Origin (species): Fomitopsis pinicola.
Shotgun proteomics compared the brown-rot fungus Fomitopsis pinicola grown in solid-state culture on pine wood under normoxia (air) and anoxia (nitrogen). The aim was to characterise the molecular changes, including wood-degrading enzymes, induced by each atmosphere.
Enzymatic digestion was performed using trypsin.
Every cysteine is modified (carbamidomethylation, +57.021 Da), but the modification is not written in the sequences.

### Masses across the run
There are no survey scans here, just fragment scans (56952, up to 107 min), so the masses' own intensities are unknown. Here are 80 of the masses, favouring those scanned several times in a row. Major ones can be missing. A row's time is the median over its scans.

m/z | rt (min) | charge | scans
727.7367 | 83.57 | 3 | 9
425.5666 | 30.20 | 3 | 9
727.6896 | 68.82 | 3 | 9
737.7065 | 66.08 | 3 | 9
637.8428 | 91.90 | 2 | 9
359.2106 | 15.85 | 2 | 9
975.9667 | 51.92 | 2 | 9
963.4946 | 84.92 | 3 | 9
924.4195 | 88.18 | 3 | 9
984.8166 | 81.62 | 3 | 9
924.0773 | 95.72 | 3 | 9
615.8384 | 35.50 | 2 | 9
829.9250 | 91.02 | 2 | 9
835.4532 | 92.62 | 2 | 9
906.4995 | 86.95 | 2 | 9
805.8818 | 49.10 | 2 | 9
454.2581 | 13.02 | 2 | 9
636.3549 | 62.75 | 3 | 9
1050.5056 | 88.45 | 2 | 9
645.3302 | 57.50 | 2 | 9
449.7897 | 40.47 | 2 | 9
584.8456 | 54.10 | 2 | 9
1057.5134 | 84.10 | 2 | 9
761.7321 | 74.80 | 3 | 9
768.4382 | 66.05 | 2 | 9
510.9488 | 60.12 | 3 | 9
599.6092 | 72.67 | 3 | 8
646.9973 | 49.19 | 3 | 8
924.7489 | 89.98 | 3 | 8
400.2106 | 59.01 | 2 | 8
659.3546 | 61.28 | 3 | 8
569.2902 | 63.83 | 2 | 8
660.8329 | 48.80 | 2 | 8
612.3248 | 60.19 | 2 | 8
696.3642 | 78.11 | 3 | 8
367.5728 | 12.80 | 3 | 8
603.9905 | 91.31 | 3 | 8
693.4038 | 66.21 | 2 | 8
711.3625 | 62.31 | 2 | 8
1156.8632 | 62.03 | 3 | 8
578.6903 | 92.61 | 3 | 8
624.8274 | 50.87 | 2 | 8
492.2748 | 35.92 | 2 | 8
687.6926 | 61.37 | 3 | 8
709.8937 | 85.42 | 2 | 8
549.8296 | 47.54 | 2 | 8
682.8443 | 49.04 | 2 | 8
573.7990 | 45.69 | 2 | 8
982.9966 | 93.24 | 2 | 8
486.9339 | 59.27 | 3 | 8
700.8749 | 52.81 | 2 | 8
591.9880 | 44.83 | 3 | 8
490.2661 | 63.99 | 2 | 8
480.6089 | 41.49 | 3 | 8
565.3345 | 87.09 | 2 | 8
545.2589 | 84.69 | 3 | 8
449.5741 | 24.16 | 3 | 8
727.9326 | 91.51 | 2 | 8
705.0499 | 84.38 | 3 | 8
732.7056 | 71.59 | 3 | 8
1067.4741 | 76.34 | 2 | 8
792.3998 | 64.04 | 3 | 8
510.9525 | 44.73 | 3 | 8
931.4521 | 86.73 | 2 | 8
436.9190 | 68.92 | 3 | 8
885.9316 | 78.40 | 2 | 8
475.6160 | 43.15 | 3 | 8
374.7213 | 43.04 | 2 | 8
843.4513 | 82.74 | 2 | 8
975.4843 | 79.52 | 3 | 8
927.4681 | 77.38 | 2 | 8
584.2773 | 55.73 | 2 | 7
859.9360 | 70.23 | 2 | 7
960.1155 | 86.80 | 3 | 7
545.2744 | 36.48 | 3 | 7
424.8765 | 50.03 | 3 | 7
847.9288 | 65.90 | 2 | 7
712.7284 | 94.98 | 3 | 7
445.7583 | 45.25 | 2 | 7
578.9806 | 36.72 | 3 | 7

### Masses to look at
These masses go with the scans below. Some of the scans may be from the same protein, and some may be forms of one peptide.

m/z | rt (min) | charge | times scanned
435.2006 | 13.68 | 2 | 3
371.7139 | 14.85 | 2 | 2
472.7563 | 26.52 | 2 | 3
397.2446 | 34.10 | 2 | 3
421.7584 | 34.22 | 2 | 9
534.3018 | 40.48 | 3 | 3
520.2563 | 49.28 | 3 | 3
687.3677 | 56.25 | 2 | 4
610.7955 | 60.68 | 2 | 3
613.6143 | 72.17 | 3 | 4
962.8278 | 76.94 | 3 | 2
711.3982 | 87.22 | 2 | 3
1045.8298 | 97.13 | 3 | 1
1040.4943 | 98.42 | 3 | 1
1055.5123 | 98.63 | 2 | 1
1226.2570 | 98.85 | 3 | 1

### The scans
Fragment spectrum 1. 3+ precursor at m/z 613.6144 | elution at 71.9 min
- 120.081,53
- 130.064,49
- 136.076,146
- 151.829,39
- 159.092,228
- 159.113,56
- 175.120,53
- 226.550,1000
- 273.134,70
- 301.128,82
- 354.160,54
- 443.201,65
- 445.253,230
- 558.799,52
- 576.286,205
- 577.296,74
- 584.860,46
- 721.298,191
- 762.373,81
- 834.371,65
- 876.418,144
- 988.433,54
Peak identities:
m/z 175.12: y1 +R
m/z 445.25: y4 +GNV
m/z 576.29: y5 +M
m/z 762.37: y6 +W
m/z 876.42: y7 +N
m/z 301.13: b2 +HY
m/z 443.20: b4 +AA
m/z 721.30: b6 +YD
m/z 834.37: b7 +L
m/z 988.43: y8-NH3
m/z 354.16: b3-H2O
m/z 273.13: a2
m/z 136.08: Imm-Y
m/z 159.09: Imm-W
ID: HYAAYDLENWMGNVR (very strong)

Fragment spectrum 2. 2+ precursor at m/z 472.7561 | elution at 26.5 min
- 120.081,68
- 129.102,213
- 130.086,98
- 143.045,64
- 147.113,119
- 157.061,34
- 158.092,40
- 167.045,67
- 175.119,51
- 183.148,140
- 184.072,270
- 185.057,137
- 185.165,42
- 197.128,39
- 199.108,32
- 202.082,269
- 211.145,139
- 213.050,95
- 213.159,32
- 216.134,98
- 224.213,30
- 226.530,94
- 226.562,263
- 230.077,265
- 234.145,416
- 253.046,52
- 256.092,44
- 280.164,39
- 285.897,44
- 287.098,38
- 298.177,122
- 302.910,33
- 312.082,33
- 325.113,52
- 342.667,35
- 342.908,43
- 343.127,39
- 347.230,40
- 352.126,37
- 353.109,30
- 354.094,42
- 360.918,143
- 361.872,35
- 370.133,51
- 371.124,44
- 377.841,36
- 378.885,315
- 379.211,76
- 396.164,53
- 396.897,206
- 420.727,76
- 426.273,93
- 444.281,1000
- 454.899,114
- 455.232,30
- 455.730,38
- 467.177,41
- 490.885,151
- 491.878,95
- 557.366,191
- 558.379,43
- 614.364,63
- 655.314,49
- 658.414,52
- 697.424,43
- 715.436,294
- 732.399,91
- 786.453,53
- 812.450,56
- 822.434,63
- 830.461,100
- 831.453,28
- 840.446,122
Peak identities:
m/z 147.11: y1 +K
m/z 234.15: y2 +S
m/z 347.23: y3 +L
m/z 444.28: y4 +P
m/z 557.37: y5 +L
m/z 658.41: y6 +T
m/z 715.44: y7 +G
m/z 830.46: y8 +D
m/z 230.08: b2 +ND
m/z 287.10: b3 +G
m/z 129.10: y1-H2O
m/z 130.09: y1-NH3
m/z 216.13: y2-H2O
m/z 426.27: y4-H2O
m/z 697.42: y7-H2O
m/z 812.45: y8-H2O
m/z 213.05: b2-NH3
m/z 370.13: b4-H2O
m/z 371.12: b4-NH3
m/z 202.08: a2
m/z 183.15: int. LP-CO
m/z 211.15: int. LP
m/z 280.16: int. PLS-H2O
m/z 298.18: int. PLS
ID: NDGTLPLSK (very strong)

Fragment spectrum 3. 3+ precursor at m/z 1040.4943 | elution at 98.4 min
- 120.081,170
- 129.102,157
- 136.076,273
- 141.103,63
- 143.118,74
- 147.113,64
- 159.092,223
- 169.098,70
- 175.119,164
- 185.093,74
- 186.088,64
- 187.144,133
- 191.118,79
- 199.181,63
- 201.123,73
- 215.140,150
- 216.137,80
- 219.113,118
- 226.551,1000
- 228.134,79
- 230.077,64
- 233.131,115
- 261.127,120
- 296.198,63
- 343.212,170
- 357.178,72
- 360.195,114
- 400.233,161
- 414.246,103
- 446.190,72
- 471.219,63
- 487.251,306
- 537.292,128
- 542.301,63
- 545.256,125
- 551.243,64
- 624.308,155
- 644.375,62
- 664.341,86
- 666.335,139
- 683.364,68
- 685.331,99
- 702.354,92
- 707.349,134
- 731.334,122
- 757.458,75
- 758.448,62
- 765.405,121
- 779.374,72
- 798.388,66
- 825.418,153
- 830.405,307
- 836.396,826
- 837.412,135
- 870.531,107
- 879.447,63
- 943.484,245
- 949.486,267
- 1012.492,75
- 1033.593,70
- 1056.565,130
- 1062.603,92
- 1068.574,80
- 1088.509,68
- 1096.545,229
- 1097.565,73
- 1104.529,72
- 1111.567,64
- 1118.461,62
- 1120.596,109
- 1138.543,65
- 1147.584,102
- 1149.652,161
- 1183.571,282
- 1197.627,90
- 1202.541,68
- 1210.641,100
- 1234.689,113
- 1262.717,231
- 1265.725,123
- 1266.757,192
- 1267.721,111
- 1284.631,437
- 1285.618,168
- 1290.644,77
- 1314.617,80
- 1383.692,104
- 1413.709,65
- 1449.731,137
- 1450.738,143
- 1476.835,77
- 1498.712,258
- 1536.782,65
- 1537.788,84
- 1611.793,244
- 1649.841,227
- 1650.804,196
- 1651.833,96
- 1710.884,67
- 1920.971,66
Peak identities:
m/z 175.12: y1 +R
m/z 644.38: y5
m/z 757.46: y6 +L
m/z 870.53: y7 +L
m/z 1033.59: y8 +Y
m/z 1234.69: y10 +NS
m/z 1649.84: y14
m/z 825.42: y14^2+
m/z 228.13: b3 +VGA
m/z 129.10: a2
m/z 120.08: Imm-F
m/z 136.08: Imm-Y
ID: VGAFMCSYNAVNGVPSCANSYLLQDILR (strong)

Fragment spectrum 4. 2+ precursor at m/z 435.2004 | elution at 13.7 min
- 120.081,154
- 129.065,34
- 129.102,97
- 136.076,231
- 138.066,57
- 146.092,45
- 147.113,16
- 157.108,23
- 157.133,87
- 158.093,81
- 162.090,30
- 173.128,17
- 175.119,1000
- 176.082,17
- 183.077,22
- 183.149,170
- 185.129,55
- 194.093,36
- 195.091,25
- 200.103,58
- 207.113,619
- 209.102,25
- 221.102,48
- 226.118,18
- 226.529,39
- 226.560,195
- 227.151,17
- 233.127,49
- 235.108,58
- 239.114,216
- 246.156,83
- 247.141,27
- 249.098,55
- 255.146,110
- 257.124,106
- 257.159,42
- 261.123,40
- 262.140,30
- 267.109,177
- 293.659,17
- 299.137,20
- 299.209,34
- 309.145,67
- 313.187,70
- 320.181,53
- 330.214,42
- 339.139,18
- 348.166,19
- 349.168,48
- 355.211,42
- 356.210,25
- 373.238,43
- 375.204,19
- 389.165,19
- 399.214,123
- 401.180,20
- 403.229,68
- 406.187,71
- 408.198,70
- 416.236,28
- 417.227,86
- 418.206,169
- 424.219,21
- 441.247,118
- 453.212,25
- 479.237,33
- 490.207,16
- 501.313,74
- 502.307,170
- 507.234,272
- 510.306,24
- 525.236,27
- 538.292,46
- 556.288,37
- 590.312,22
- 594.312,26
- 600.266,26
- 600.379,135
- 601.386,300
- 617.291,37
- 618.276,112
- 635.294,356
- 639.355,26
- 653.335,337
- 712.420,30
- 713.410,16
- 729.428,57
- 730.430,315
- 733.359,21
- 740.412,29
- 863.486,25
Peak identities:
m/z 175.12: y1 +R
m/z 246.16: y2 +A
m/z 406.19: y3 +C
m/z 507.23: y4 +T
m/z 635.29: y5 +Q
m/z 235.11: b2 +SF
m/z 157.11: y1-H2O
m/z 158.09: y1-NH3
m/z 389.17: y3-NH3
m/z 490.21: y4-NH3
m/z 309.15: y5-H2O^2+
m/z 207.11: a2
m/z 120.08: Imm-F
ID: SFQTCAR (strong)
Apparently also in the isolation window: LAQQPIPSNHAK, charge 3, m/z 435.24; its peaks: y1 147.11, b2 185.13, b3 313.19, y3 355.21, b4 441.25, y5 556.29, y6 653.34

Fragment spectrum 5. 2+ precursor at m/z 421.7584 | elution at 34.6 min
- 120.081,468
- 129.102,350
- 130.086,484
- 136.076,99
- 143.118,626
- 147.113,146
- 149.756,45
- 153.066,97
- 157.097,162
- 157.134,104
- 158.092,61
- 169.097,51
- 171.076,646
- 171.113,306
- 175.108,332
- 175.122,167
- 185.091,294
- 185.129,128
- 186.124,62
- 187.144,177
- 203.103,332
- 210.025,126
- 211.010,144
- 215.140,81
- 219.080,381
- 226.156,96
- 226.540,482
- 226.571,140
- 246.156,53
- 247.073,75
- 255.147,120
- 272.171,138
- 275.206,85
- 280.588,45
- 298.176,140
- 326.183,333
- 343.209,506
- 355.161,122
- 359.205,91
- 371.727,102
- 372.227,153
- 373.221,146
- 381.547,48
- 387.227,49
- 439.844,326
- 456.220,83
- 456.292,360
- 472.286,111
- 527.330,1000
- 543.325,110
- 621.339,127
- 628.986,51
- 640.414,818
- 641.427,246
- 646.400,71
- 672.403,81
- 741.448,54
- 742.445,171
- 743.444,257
Peak identities:
m/z 175.12: y1 +R
m/z 246.16: y2 +A
m/z 343.21: y3 +P
m/z 456.29: y4 +L
m/z 527.33: y5 +A
m/z 640.41: y6 +L
m/z 203.10: b2 +TT
m/z 387.23: b4 +LA
m/z 158.09: y1-NH3
m/z 326.18: y3-NH3
m/z 185.09: b2-H2O
m/z 298.18: b3-H2O
m/z 175.11: a2
ID: TTLALPAR (very strong)

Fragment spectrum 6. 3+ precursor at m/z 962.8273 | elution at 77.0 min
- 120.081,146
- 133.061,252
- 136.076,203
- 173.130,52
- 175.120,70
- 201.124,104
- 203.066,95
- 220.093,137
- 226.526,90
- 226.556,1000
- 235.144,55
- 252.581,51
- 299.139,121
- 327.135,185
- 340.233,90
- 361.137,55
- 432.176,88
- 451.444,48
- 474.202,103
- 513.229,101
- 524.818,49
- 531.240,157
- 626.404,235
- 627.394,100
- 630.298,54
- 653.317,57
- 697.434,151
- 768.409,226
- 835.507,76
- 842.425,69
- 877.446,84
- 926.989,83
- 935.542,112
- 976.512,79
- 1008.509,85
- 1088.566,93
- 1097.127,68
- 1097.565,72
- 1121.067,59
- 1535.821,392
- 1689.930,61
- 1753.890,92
Peak identities:
m/z 175.12: y1 +R
m/z 626.40: y5
m/z 697.43: y6 +A
m/z 935.54: y8 +TH
m/z 524.82: y9^2+ +L
m/z 1535.82: y14
m/z 768.41: y14^2+
m/z 201.12: b2 +VT
m/z 531.24: b6
m/z 513.23: b6-H2O
m/z 173.13: a2
m/z 361.14: int. TGSD
m/z 136.08: Imm-Y
ID: VTGSDAIQ[Deamidated]LYVAMPSTSDLTHAPLQLR with an M+1 precursor (moderate); else VTGSDAIQLYVAMPSTSDLTHAPLQLR with an M+2 precursor (very weak)
Either deamidation, or the instrument picked a heavier isotope.

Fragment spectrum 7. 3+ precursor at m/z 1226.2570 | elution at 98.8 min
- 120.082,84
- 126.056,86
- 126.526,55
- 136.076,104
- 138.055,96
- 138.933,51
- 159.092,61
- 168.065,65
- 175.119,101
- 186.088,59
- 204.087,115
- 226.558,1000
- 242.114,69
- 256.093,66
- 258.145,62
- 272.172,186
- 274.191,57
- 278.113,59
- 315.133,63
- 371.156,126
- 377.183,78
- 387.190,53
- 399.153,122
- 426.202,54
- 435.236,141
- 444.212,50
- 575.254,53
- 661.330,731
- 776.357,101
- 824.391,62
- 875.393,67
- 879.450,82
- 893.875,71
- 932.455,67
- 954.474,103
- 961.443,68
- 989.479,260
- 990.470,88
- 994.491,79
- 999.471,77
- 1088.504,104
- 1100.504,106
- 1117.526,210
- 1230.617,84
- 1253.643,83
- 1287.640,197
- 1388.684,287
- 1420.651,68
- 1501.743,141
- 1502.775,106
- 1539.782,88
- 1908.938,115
Peak identities:
m/z 175.12: y1 +R
m/z 272.17: y2 +P
m/z 435.24: y3 +Y
m/z 661.33: y5 +PE
m/z 776.36: y6 +D
m/z 932.46: y8 +GV
m/z 989.48: y9 +G
m/z 1117.53: y10 +Q
m/z 1230.62: y11 +L
m/z 1287.64: y12 +G
m/z 1388.68: y13 +T
m/z 1501.74: y14 +I
m/z 186.09: b2 +GQ
m/z 315.13: b3 +E
m/z 1088.50: b19^2+
m/z 1100.50: y10-NH3
m/z 399.15: b4-NH3
m/z 278.11: int. YN
m/z 377.18: int. VYN
m/z 426.20: int. YVY
m/z 120.08: Imm-F
m/z 136.08: Imm-Y
ID: GQETPGEDPFHLQSYVYNLITGLQGGVDPEYPR (strong)

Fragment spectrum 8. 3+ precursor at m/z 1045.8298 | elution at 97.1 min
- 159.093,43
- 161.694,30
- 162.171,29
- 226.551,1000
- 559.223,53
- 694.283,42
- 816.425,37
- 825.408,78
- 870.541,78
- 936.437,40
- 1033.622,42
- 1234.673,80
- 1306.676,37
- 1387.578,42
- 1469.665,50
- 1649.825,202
Against scan 3, this peptide measures about 16.01 Da heavier. The peaks in common include scan 3's y7, y10, y14 and y14^2+.
Peak identities:
m/z 870.54: y7
m/z 1234.67: y10 +NSY
m/z 1649.83: y14
m/z 825.41: y14^2+
m/z 1387.58: b13
m/z 816.43: y14-H2O^2+
ID: VGAFM[Oxidation]CSYNAVNGVPSCANSYLLQDILR (weak)

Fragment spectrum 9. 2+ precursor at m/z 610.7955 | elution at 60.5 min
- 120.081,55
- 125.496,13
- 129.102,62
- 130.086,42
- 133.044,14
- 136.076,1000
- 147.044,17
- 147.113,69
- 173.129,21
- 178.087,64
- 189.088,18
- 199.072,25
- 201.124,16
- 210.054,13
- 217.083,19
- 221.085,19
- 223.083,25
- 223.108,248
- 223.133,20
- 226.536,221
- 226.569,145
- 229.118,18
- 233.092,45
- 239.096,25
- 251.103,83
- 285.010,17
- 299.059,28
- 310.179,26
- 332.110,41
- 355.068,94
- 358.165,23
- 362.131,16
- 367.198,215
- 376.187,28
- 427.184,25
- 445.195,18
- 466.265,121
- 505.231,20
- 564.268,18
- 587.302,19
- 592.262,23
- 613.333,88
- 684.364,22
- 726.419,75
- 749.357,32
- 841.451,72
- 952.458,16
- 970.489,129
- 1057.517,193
Peak identities:
m/z 147.11: y1 +K
m/z 310.18: y2 +Y
m/z 367.20: y3 +G
m/z 466.27: y4 +V
m/z 613.33: y5 +F
m/z 726.42: y6 +L
m/z 841.45: y7 +D
m/z 970.49: y8 +E
m/z 1057.52: y9 +S
m/z 251.10: b2 +YS
m/z 129.10: y1-H2O
m/z 130.09: y1-NH3
m/z 233.09: b2-H2O
m/z 362.13: b3-H2O
m/z 223.11: a2
m/z 189.09: int. SE-CO
m/z 199.07: int. SE-H2O
m/z 201.12: int. DL-CO
m/z 217.08: int. SE
m/z 229.12: int. DL
m/z 332.11: int. SED
m/z 376.19: int. DLF
m/z 445.20: int. SEDL
m/z 505.23: int. EDLF
m/z 120.08: Imm-F
m/z 136.08: Imm-Y
ID: YSEDLFVGYK (very strong)

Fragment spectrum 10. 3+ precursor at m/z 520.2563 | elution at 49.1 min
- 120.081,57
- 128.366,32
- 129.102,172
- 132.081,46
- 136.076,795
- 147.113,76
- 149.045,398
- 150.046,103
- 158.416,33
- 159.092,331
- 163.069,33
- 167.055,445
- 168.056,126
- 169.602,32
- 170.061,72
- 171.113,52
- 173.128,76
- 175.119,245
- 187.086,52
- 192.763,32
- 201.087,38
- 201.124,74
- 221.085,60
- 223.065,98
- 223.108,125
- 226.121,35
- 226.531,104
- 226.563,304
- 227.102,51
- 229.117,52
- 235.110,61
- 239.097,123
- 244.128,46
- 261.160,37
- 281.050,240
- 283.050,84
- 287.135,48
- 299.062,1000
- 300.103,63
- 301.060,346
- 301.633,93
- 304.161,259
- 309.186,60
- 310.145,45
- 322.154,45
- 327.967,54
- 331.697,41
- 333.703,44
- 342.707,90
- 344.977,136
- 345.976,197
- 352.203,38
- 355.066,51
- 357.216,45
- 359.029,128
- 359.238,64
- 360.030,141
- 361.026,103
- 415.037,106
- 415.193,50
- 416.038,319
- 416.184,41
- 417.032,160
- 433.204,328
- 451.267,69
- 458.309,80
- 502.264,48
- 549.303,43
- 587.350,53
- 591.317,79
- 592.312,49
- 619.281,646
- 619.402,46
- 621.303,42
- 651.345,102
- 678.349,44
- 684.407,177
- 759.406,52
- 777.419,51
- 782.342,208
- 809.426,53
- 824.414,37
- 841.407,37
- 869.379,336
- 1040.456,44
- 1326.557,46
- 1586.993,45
Peak identities:
m/z 175.12: y1 +R
m/z 304.16: y2 +E
m/z 433.20: y3 +E
m/z 619.28: y4 +W
m/z 310.15: y4^2+
m/z 782.34: y5 +Y
m/z 869.38: y6 +S
m/z 229.12: b2 +LD
m/z 357.22: b3 +K
m/z 591.32: b5 +YA
m/z 777.42: b7 +VS
m/z 287.14: y2-NH3
m/z 415.19: y3-H2O
m/z 416.18: y3-NH3
m/z 301.63: y4-NH3^2+
m/z 502.26: b4-H2O
m/z 759.41: b7-H2O
m/z 201.12: a2
m/z 136.08: Imm-Y
m/z 159.09: Imm-W
ID: LDKYAVSYWEER (very strong)

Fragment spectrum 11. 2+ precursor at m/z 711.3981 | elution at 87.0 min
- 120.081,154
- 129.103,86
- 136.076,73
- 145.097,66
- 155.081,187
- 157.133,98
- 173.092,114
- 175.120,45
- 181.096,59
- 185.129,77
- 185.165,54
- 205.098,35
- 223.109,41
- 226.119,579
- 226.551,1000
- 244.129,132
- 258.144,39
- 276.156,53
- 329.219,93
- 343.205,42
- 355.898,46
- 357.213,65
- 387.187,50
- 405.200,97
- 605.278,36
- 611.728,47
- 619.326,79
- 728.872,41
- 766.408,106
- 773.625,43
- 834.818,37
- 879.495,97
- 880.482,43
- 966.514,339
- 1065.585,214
Peak identities:
m/z 276.16: y2 +EK
m/z 405.20: y3 +E
m/z 619.33: y5 +TL
m/z 766.41: y6 +F
m/z 879.50: y7 +L
m/z 966.51: y8 +S
m/z 1065.59: y9 +V
m/z 173.09: b2 +AT
m/z 244.13: b3 +A
m/z 357.21: b4 +L
m/z 129.10: y1-H2O
m/z 258.14: y2-H2O
m/z 387.19: y3-H2O
m/z 155.08: b2-H2O
m/z 226.12: b3-H2O
m/z 145.10: a2
m/z 329.22: a4
m/z 157.13: int. AL-CO
m/z 185.13: int. AL
m/z 120.08: Imm-F
ID: ATALVSLFTLEEK (very strong)

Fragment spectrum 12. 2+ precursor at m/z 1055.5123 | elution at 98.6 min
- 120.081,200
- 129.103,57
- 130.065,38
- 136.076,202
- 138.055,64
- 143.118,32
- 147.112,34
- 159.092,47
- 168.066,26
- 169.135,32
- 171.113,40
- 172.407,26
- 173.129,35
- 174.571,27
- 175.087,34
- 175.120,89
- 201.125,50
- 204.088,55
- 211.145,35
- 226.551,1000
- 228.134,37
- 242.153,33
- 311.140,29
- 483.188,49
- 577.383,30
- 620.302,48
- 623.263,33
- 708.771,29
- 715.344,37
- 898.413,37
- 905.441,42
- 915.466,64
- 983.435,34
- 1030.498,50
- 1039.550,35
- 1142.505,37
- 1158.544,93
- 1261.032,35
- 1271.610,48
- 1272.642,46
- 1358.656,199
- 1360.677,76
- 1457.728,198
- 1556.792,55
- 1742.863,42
Peak identities:
m/z 175.12: y1 +R
m/z 715.34: y5
m/z 915.47: y7 +LS
m/z 1030.50: y8 +D
m/z 1158.54: y9 +Q
m/z 1271.61: y10 +L
m/z 1358.66: y11 +S
m/z 1457.73: y12 +V
m/z 1556.79: y13 +V
m/z 1742.86: y15 +DA
m/z 483.19: b4
m/z 898.41: y7-NH3
m/z 120.08: Imm-F
m/z 136.08: Imm-Y
ID: YGFDAVVSLQDLSEFYTR (very strong)

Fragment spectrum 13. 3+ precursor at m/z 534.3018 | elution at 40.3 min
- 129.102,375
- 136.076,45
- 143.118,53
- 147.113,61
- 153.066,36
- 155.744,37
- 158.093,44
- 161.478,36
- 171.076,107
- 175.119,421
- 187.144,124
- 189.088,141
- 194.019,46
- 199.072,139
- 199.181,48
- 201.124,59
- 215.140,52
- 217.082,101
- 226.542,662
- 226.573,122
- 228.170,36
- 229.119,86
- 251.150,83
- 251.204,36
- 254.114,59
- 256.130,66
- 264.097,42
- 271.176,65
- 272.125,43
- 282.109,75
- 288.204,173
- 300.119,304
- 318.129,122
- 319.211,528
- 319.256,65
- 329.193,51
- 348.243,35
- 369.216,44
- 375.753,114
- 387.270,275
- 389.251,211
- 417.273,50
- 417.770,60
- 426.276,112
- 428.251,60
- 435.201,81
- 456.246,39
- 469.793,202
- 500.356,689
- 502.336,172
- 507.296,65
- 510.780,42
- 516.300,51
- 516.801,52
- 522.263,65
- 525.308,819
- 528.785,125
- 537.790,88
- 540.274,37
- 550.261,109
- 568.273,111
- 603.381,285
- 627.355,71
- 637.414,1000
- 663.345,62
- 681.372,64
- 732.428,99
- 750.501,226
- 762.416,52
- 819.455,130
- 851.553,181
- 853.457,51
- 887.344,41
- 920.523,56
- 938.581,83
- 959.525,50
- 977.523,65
Peak identities:
m/z 175.12: y1 +R
m/z 288.20: y2 +L
m/z 389.25: y3 +T
m/z 502.34: y4 +I
m/z 603.38: y5 +T
m/z 732.43: y6 +E
m/z 819.46: y7 +S
m/z 977.52: y9 +GT
m/z 537.79: y10^2+ +P
m/z 228.17: b2 +VK
m/z 158.09: y1-NH3
m/z 271.18: y2-NH3
m/z 959.53: y9-H2O
m/z 528.79: y10-H2O^2+
ID: VKDLAPGTSETITLR (very strong)

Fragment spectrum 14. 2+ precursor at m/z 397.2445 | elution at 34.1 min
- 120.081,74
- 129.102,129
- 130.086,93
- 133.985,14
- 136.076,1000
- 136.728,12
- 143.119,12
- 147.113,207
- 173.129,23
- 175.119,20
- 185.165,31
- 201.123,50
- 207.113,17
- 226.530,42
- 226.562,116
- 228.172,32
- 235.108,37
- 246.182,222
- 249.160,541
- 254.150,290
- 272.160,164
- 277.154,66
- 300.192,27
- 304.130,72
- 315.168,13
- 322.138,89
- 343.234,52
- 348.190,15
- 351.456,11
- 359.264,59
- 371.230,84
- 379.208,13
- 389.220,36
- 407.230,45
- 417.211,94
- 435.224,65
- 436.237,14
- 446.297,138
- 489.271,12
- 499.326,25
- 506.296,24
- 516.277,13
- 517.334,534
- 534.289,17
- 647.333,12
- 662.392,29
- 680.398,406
Peak identities:
m/z 147.11: y1 +K
m/z 246.18: y2 +V
m/z 359.26: y3 +L
m/z 446.30: y4 +S
m/z 517.33: y5 +A
m/z 680.40: y6 +Y
m/z 277.15: b2 +LY
m/z 348.19: b3 +A
m/z 435.22: b4 +S
m/z 129.10: y1-H2O
m/z 130.09: y1-NH3
m/z 228.17: y2-H2O
m/z 499.33: y5-H2O
m/z 662.39: y6-H2O
m/z 417.21: b4-H2O
m/z 249.16: a2
m/z 407.23: a4
m/z 173.13: int. SL-CO
m/z 201.12: int. SL
m/z 207.11: int. YA-CO
m/z 235.11: int. YA
m/z 254.15: int. ASL-H2O
m/z 272.16: int. ASL
m/z 300.19: int. SLV
m/z 304.13: int. YAS-H2O
m/z 322.14: int. YAS
m/z 371.23: int. ASLV
m/z 136.08: Imm-Y
ID: LYASLVK (very strong)

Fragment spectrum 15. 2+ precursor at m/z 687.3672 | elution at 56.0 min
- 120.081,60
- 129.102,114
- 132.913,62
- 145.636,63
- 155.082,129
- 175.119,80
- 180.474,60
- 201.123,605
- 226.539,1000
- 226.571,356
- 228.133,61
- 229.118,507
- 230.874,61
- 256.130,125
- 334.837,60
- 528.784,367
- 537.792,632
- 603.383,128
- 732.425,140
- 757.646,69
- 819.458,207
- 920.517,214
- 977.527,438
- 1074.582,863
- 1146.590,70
Compared with scan 13, the neutral mass is about 227.16 Da lighter. Recurring here: scan 13's y1, y5, y6, y7, y9 and y10^2+.
Peak identities:
m/z 175.12: y1 +R
m/z 603.38: y5
m/z 732.43: y6 +E
m/z 819.46: y7 +S
m/z 920.52: y8 +T
m/z 977.53: y9 +G
m/z 1074.58: y10 +P
m/z 537.79: y10^2+
m/z 229.12: b2 +DL
m/z 528.78: y10-H2O^2+
m/z 201.12: a2
m/z 155.08: int. PG
m/z 256.13: int. PGT
ID: DLAPGTSETITLR (very strong)

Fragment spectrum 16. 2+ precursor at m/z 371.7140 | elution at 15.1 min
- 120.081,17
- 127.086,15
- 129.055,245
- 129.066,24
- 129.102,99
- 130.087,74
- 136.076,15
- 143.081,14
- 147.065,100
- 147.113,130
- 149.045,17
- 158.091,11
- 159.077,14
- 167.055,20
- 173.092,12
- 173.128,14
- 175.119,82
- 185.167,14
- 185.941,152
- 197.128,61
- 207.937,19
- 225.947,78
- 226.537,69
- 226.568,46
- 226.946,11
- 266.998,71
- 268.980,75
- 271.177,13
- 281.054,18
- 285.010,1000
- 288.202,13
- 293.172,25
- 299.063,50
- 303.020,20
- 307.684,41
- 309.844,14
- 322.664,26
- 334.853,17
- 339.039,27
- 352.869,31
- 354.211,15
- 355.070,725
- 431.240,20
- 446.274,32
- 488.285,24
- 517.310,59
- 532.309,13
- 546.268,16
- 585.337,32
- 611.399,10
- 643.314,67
Peak identities:
m/z 175.12: y1 +R
m/z 288.20: y2 +I
m/z 446.27: y4 +AS
m/z 517.31: y5 +A
m/z 307.68: y6^2+ +P
m/z 129.07: b2 +AG
m/z 158.09: y1-NH3
m/z 271.18: y2-NH3
ID: AGPAASIR (strong)

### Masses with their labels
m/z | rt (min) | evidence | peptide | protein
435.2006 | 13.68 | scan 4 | SFQTCAR | xylan 1,4-beta-xylosidase (S8E7L3)
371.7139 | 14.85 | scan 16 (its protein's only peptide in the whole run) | AGPAASIR | Epoxide hydrolase N-terminal domain-containing protein (S8FJW2) (rests on one peptide)
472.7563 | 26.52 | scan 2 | NDGTLPLSK | xylan 1,4-beta-xylosidase (S8E7L3)
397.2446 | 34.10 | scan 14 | LYASLVK | xylan 1,4-beta-xylosidase (S8E7L3)
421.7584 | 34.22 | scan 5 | TTLALPAR | beta-glucosidase (S8DU32)
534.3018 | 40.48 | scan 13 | VKDLAPGTSETITLR | beta-glucosidase (S8DU32)
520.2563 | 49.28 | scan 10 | LDKYAVSYWEER | beta-glucosidase (S8DU32)
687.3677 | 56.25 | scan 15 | DLAPGTSETITLR | beta-glucosidase (S8DU32)
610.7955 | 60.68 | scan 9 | YSEDLFVGYK | beta-glucosidase (S8DU32)
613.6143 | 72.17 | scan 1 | HYAAYDLENWMGNVR | xylan 1,4-beta-xylosidase (S8E7L3)
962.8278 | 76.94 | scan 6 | VTGSDAIQ[Deamidated]LYVAMPSTSDLTHAPLQLR with an M+1 precursor (uncertain) | beta-glucosidase (S8DU32)
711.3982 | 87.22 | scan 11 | ATALVSLFTLEEK | xylan 1,4-beta-xylosidase (S8E7L3)
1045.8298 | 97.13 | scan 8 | VGAFM[Oxidation]CSYNAVNGVPSCANSYLLQDILR (uncertain) | xylan 1,4-beta-xylosidase (S8E7L3), if the peptide is right
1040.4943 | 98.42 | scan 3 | VGAFMCSYNAVNGVPSCANSYLLQDILR | xylan 1,4-beta-xylosidase (S8E7L3)
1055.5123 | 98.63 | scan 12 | YGFDAVVSLQDLSEFYTR | xylan 1,4-beta-xylosidase (S8E7L3)
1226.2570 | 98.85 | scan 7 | GQETPGEDPFHLQSYVYNLITGLQGGVDPEYPR | xylan 1,4-beta-xylosidase (S8E7L3)

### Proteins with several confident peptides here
- Scans 1, 2, 3, 4, 7, 11, 12 and 14: 8 peptides of xylan 1,4-beta-xylosidase (FOMPIDRAFT_85022, S8E7L3, Fomitopsis schrenkii). These scans cover residues 44-56, 160-192, 199-238, 242-269, 346-352 and 394-402 of its 759 residues. Scan 8 may belong here too.
- Scans 5, 6, 9, 10, 13 and 15: 6 peptides of beta-glucosidase (FOMPIDRAFT_80649, S8DU32, Fomitopsis schrenkii). These scans cover residues 605-612, 702-711, 764-790 and 795-821 of its 862 residues.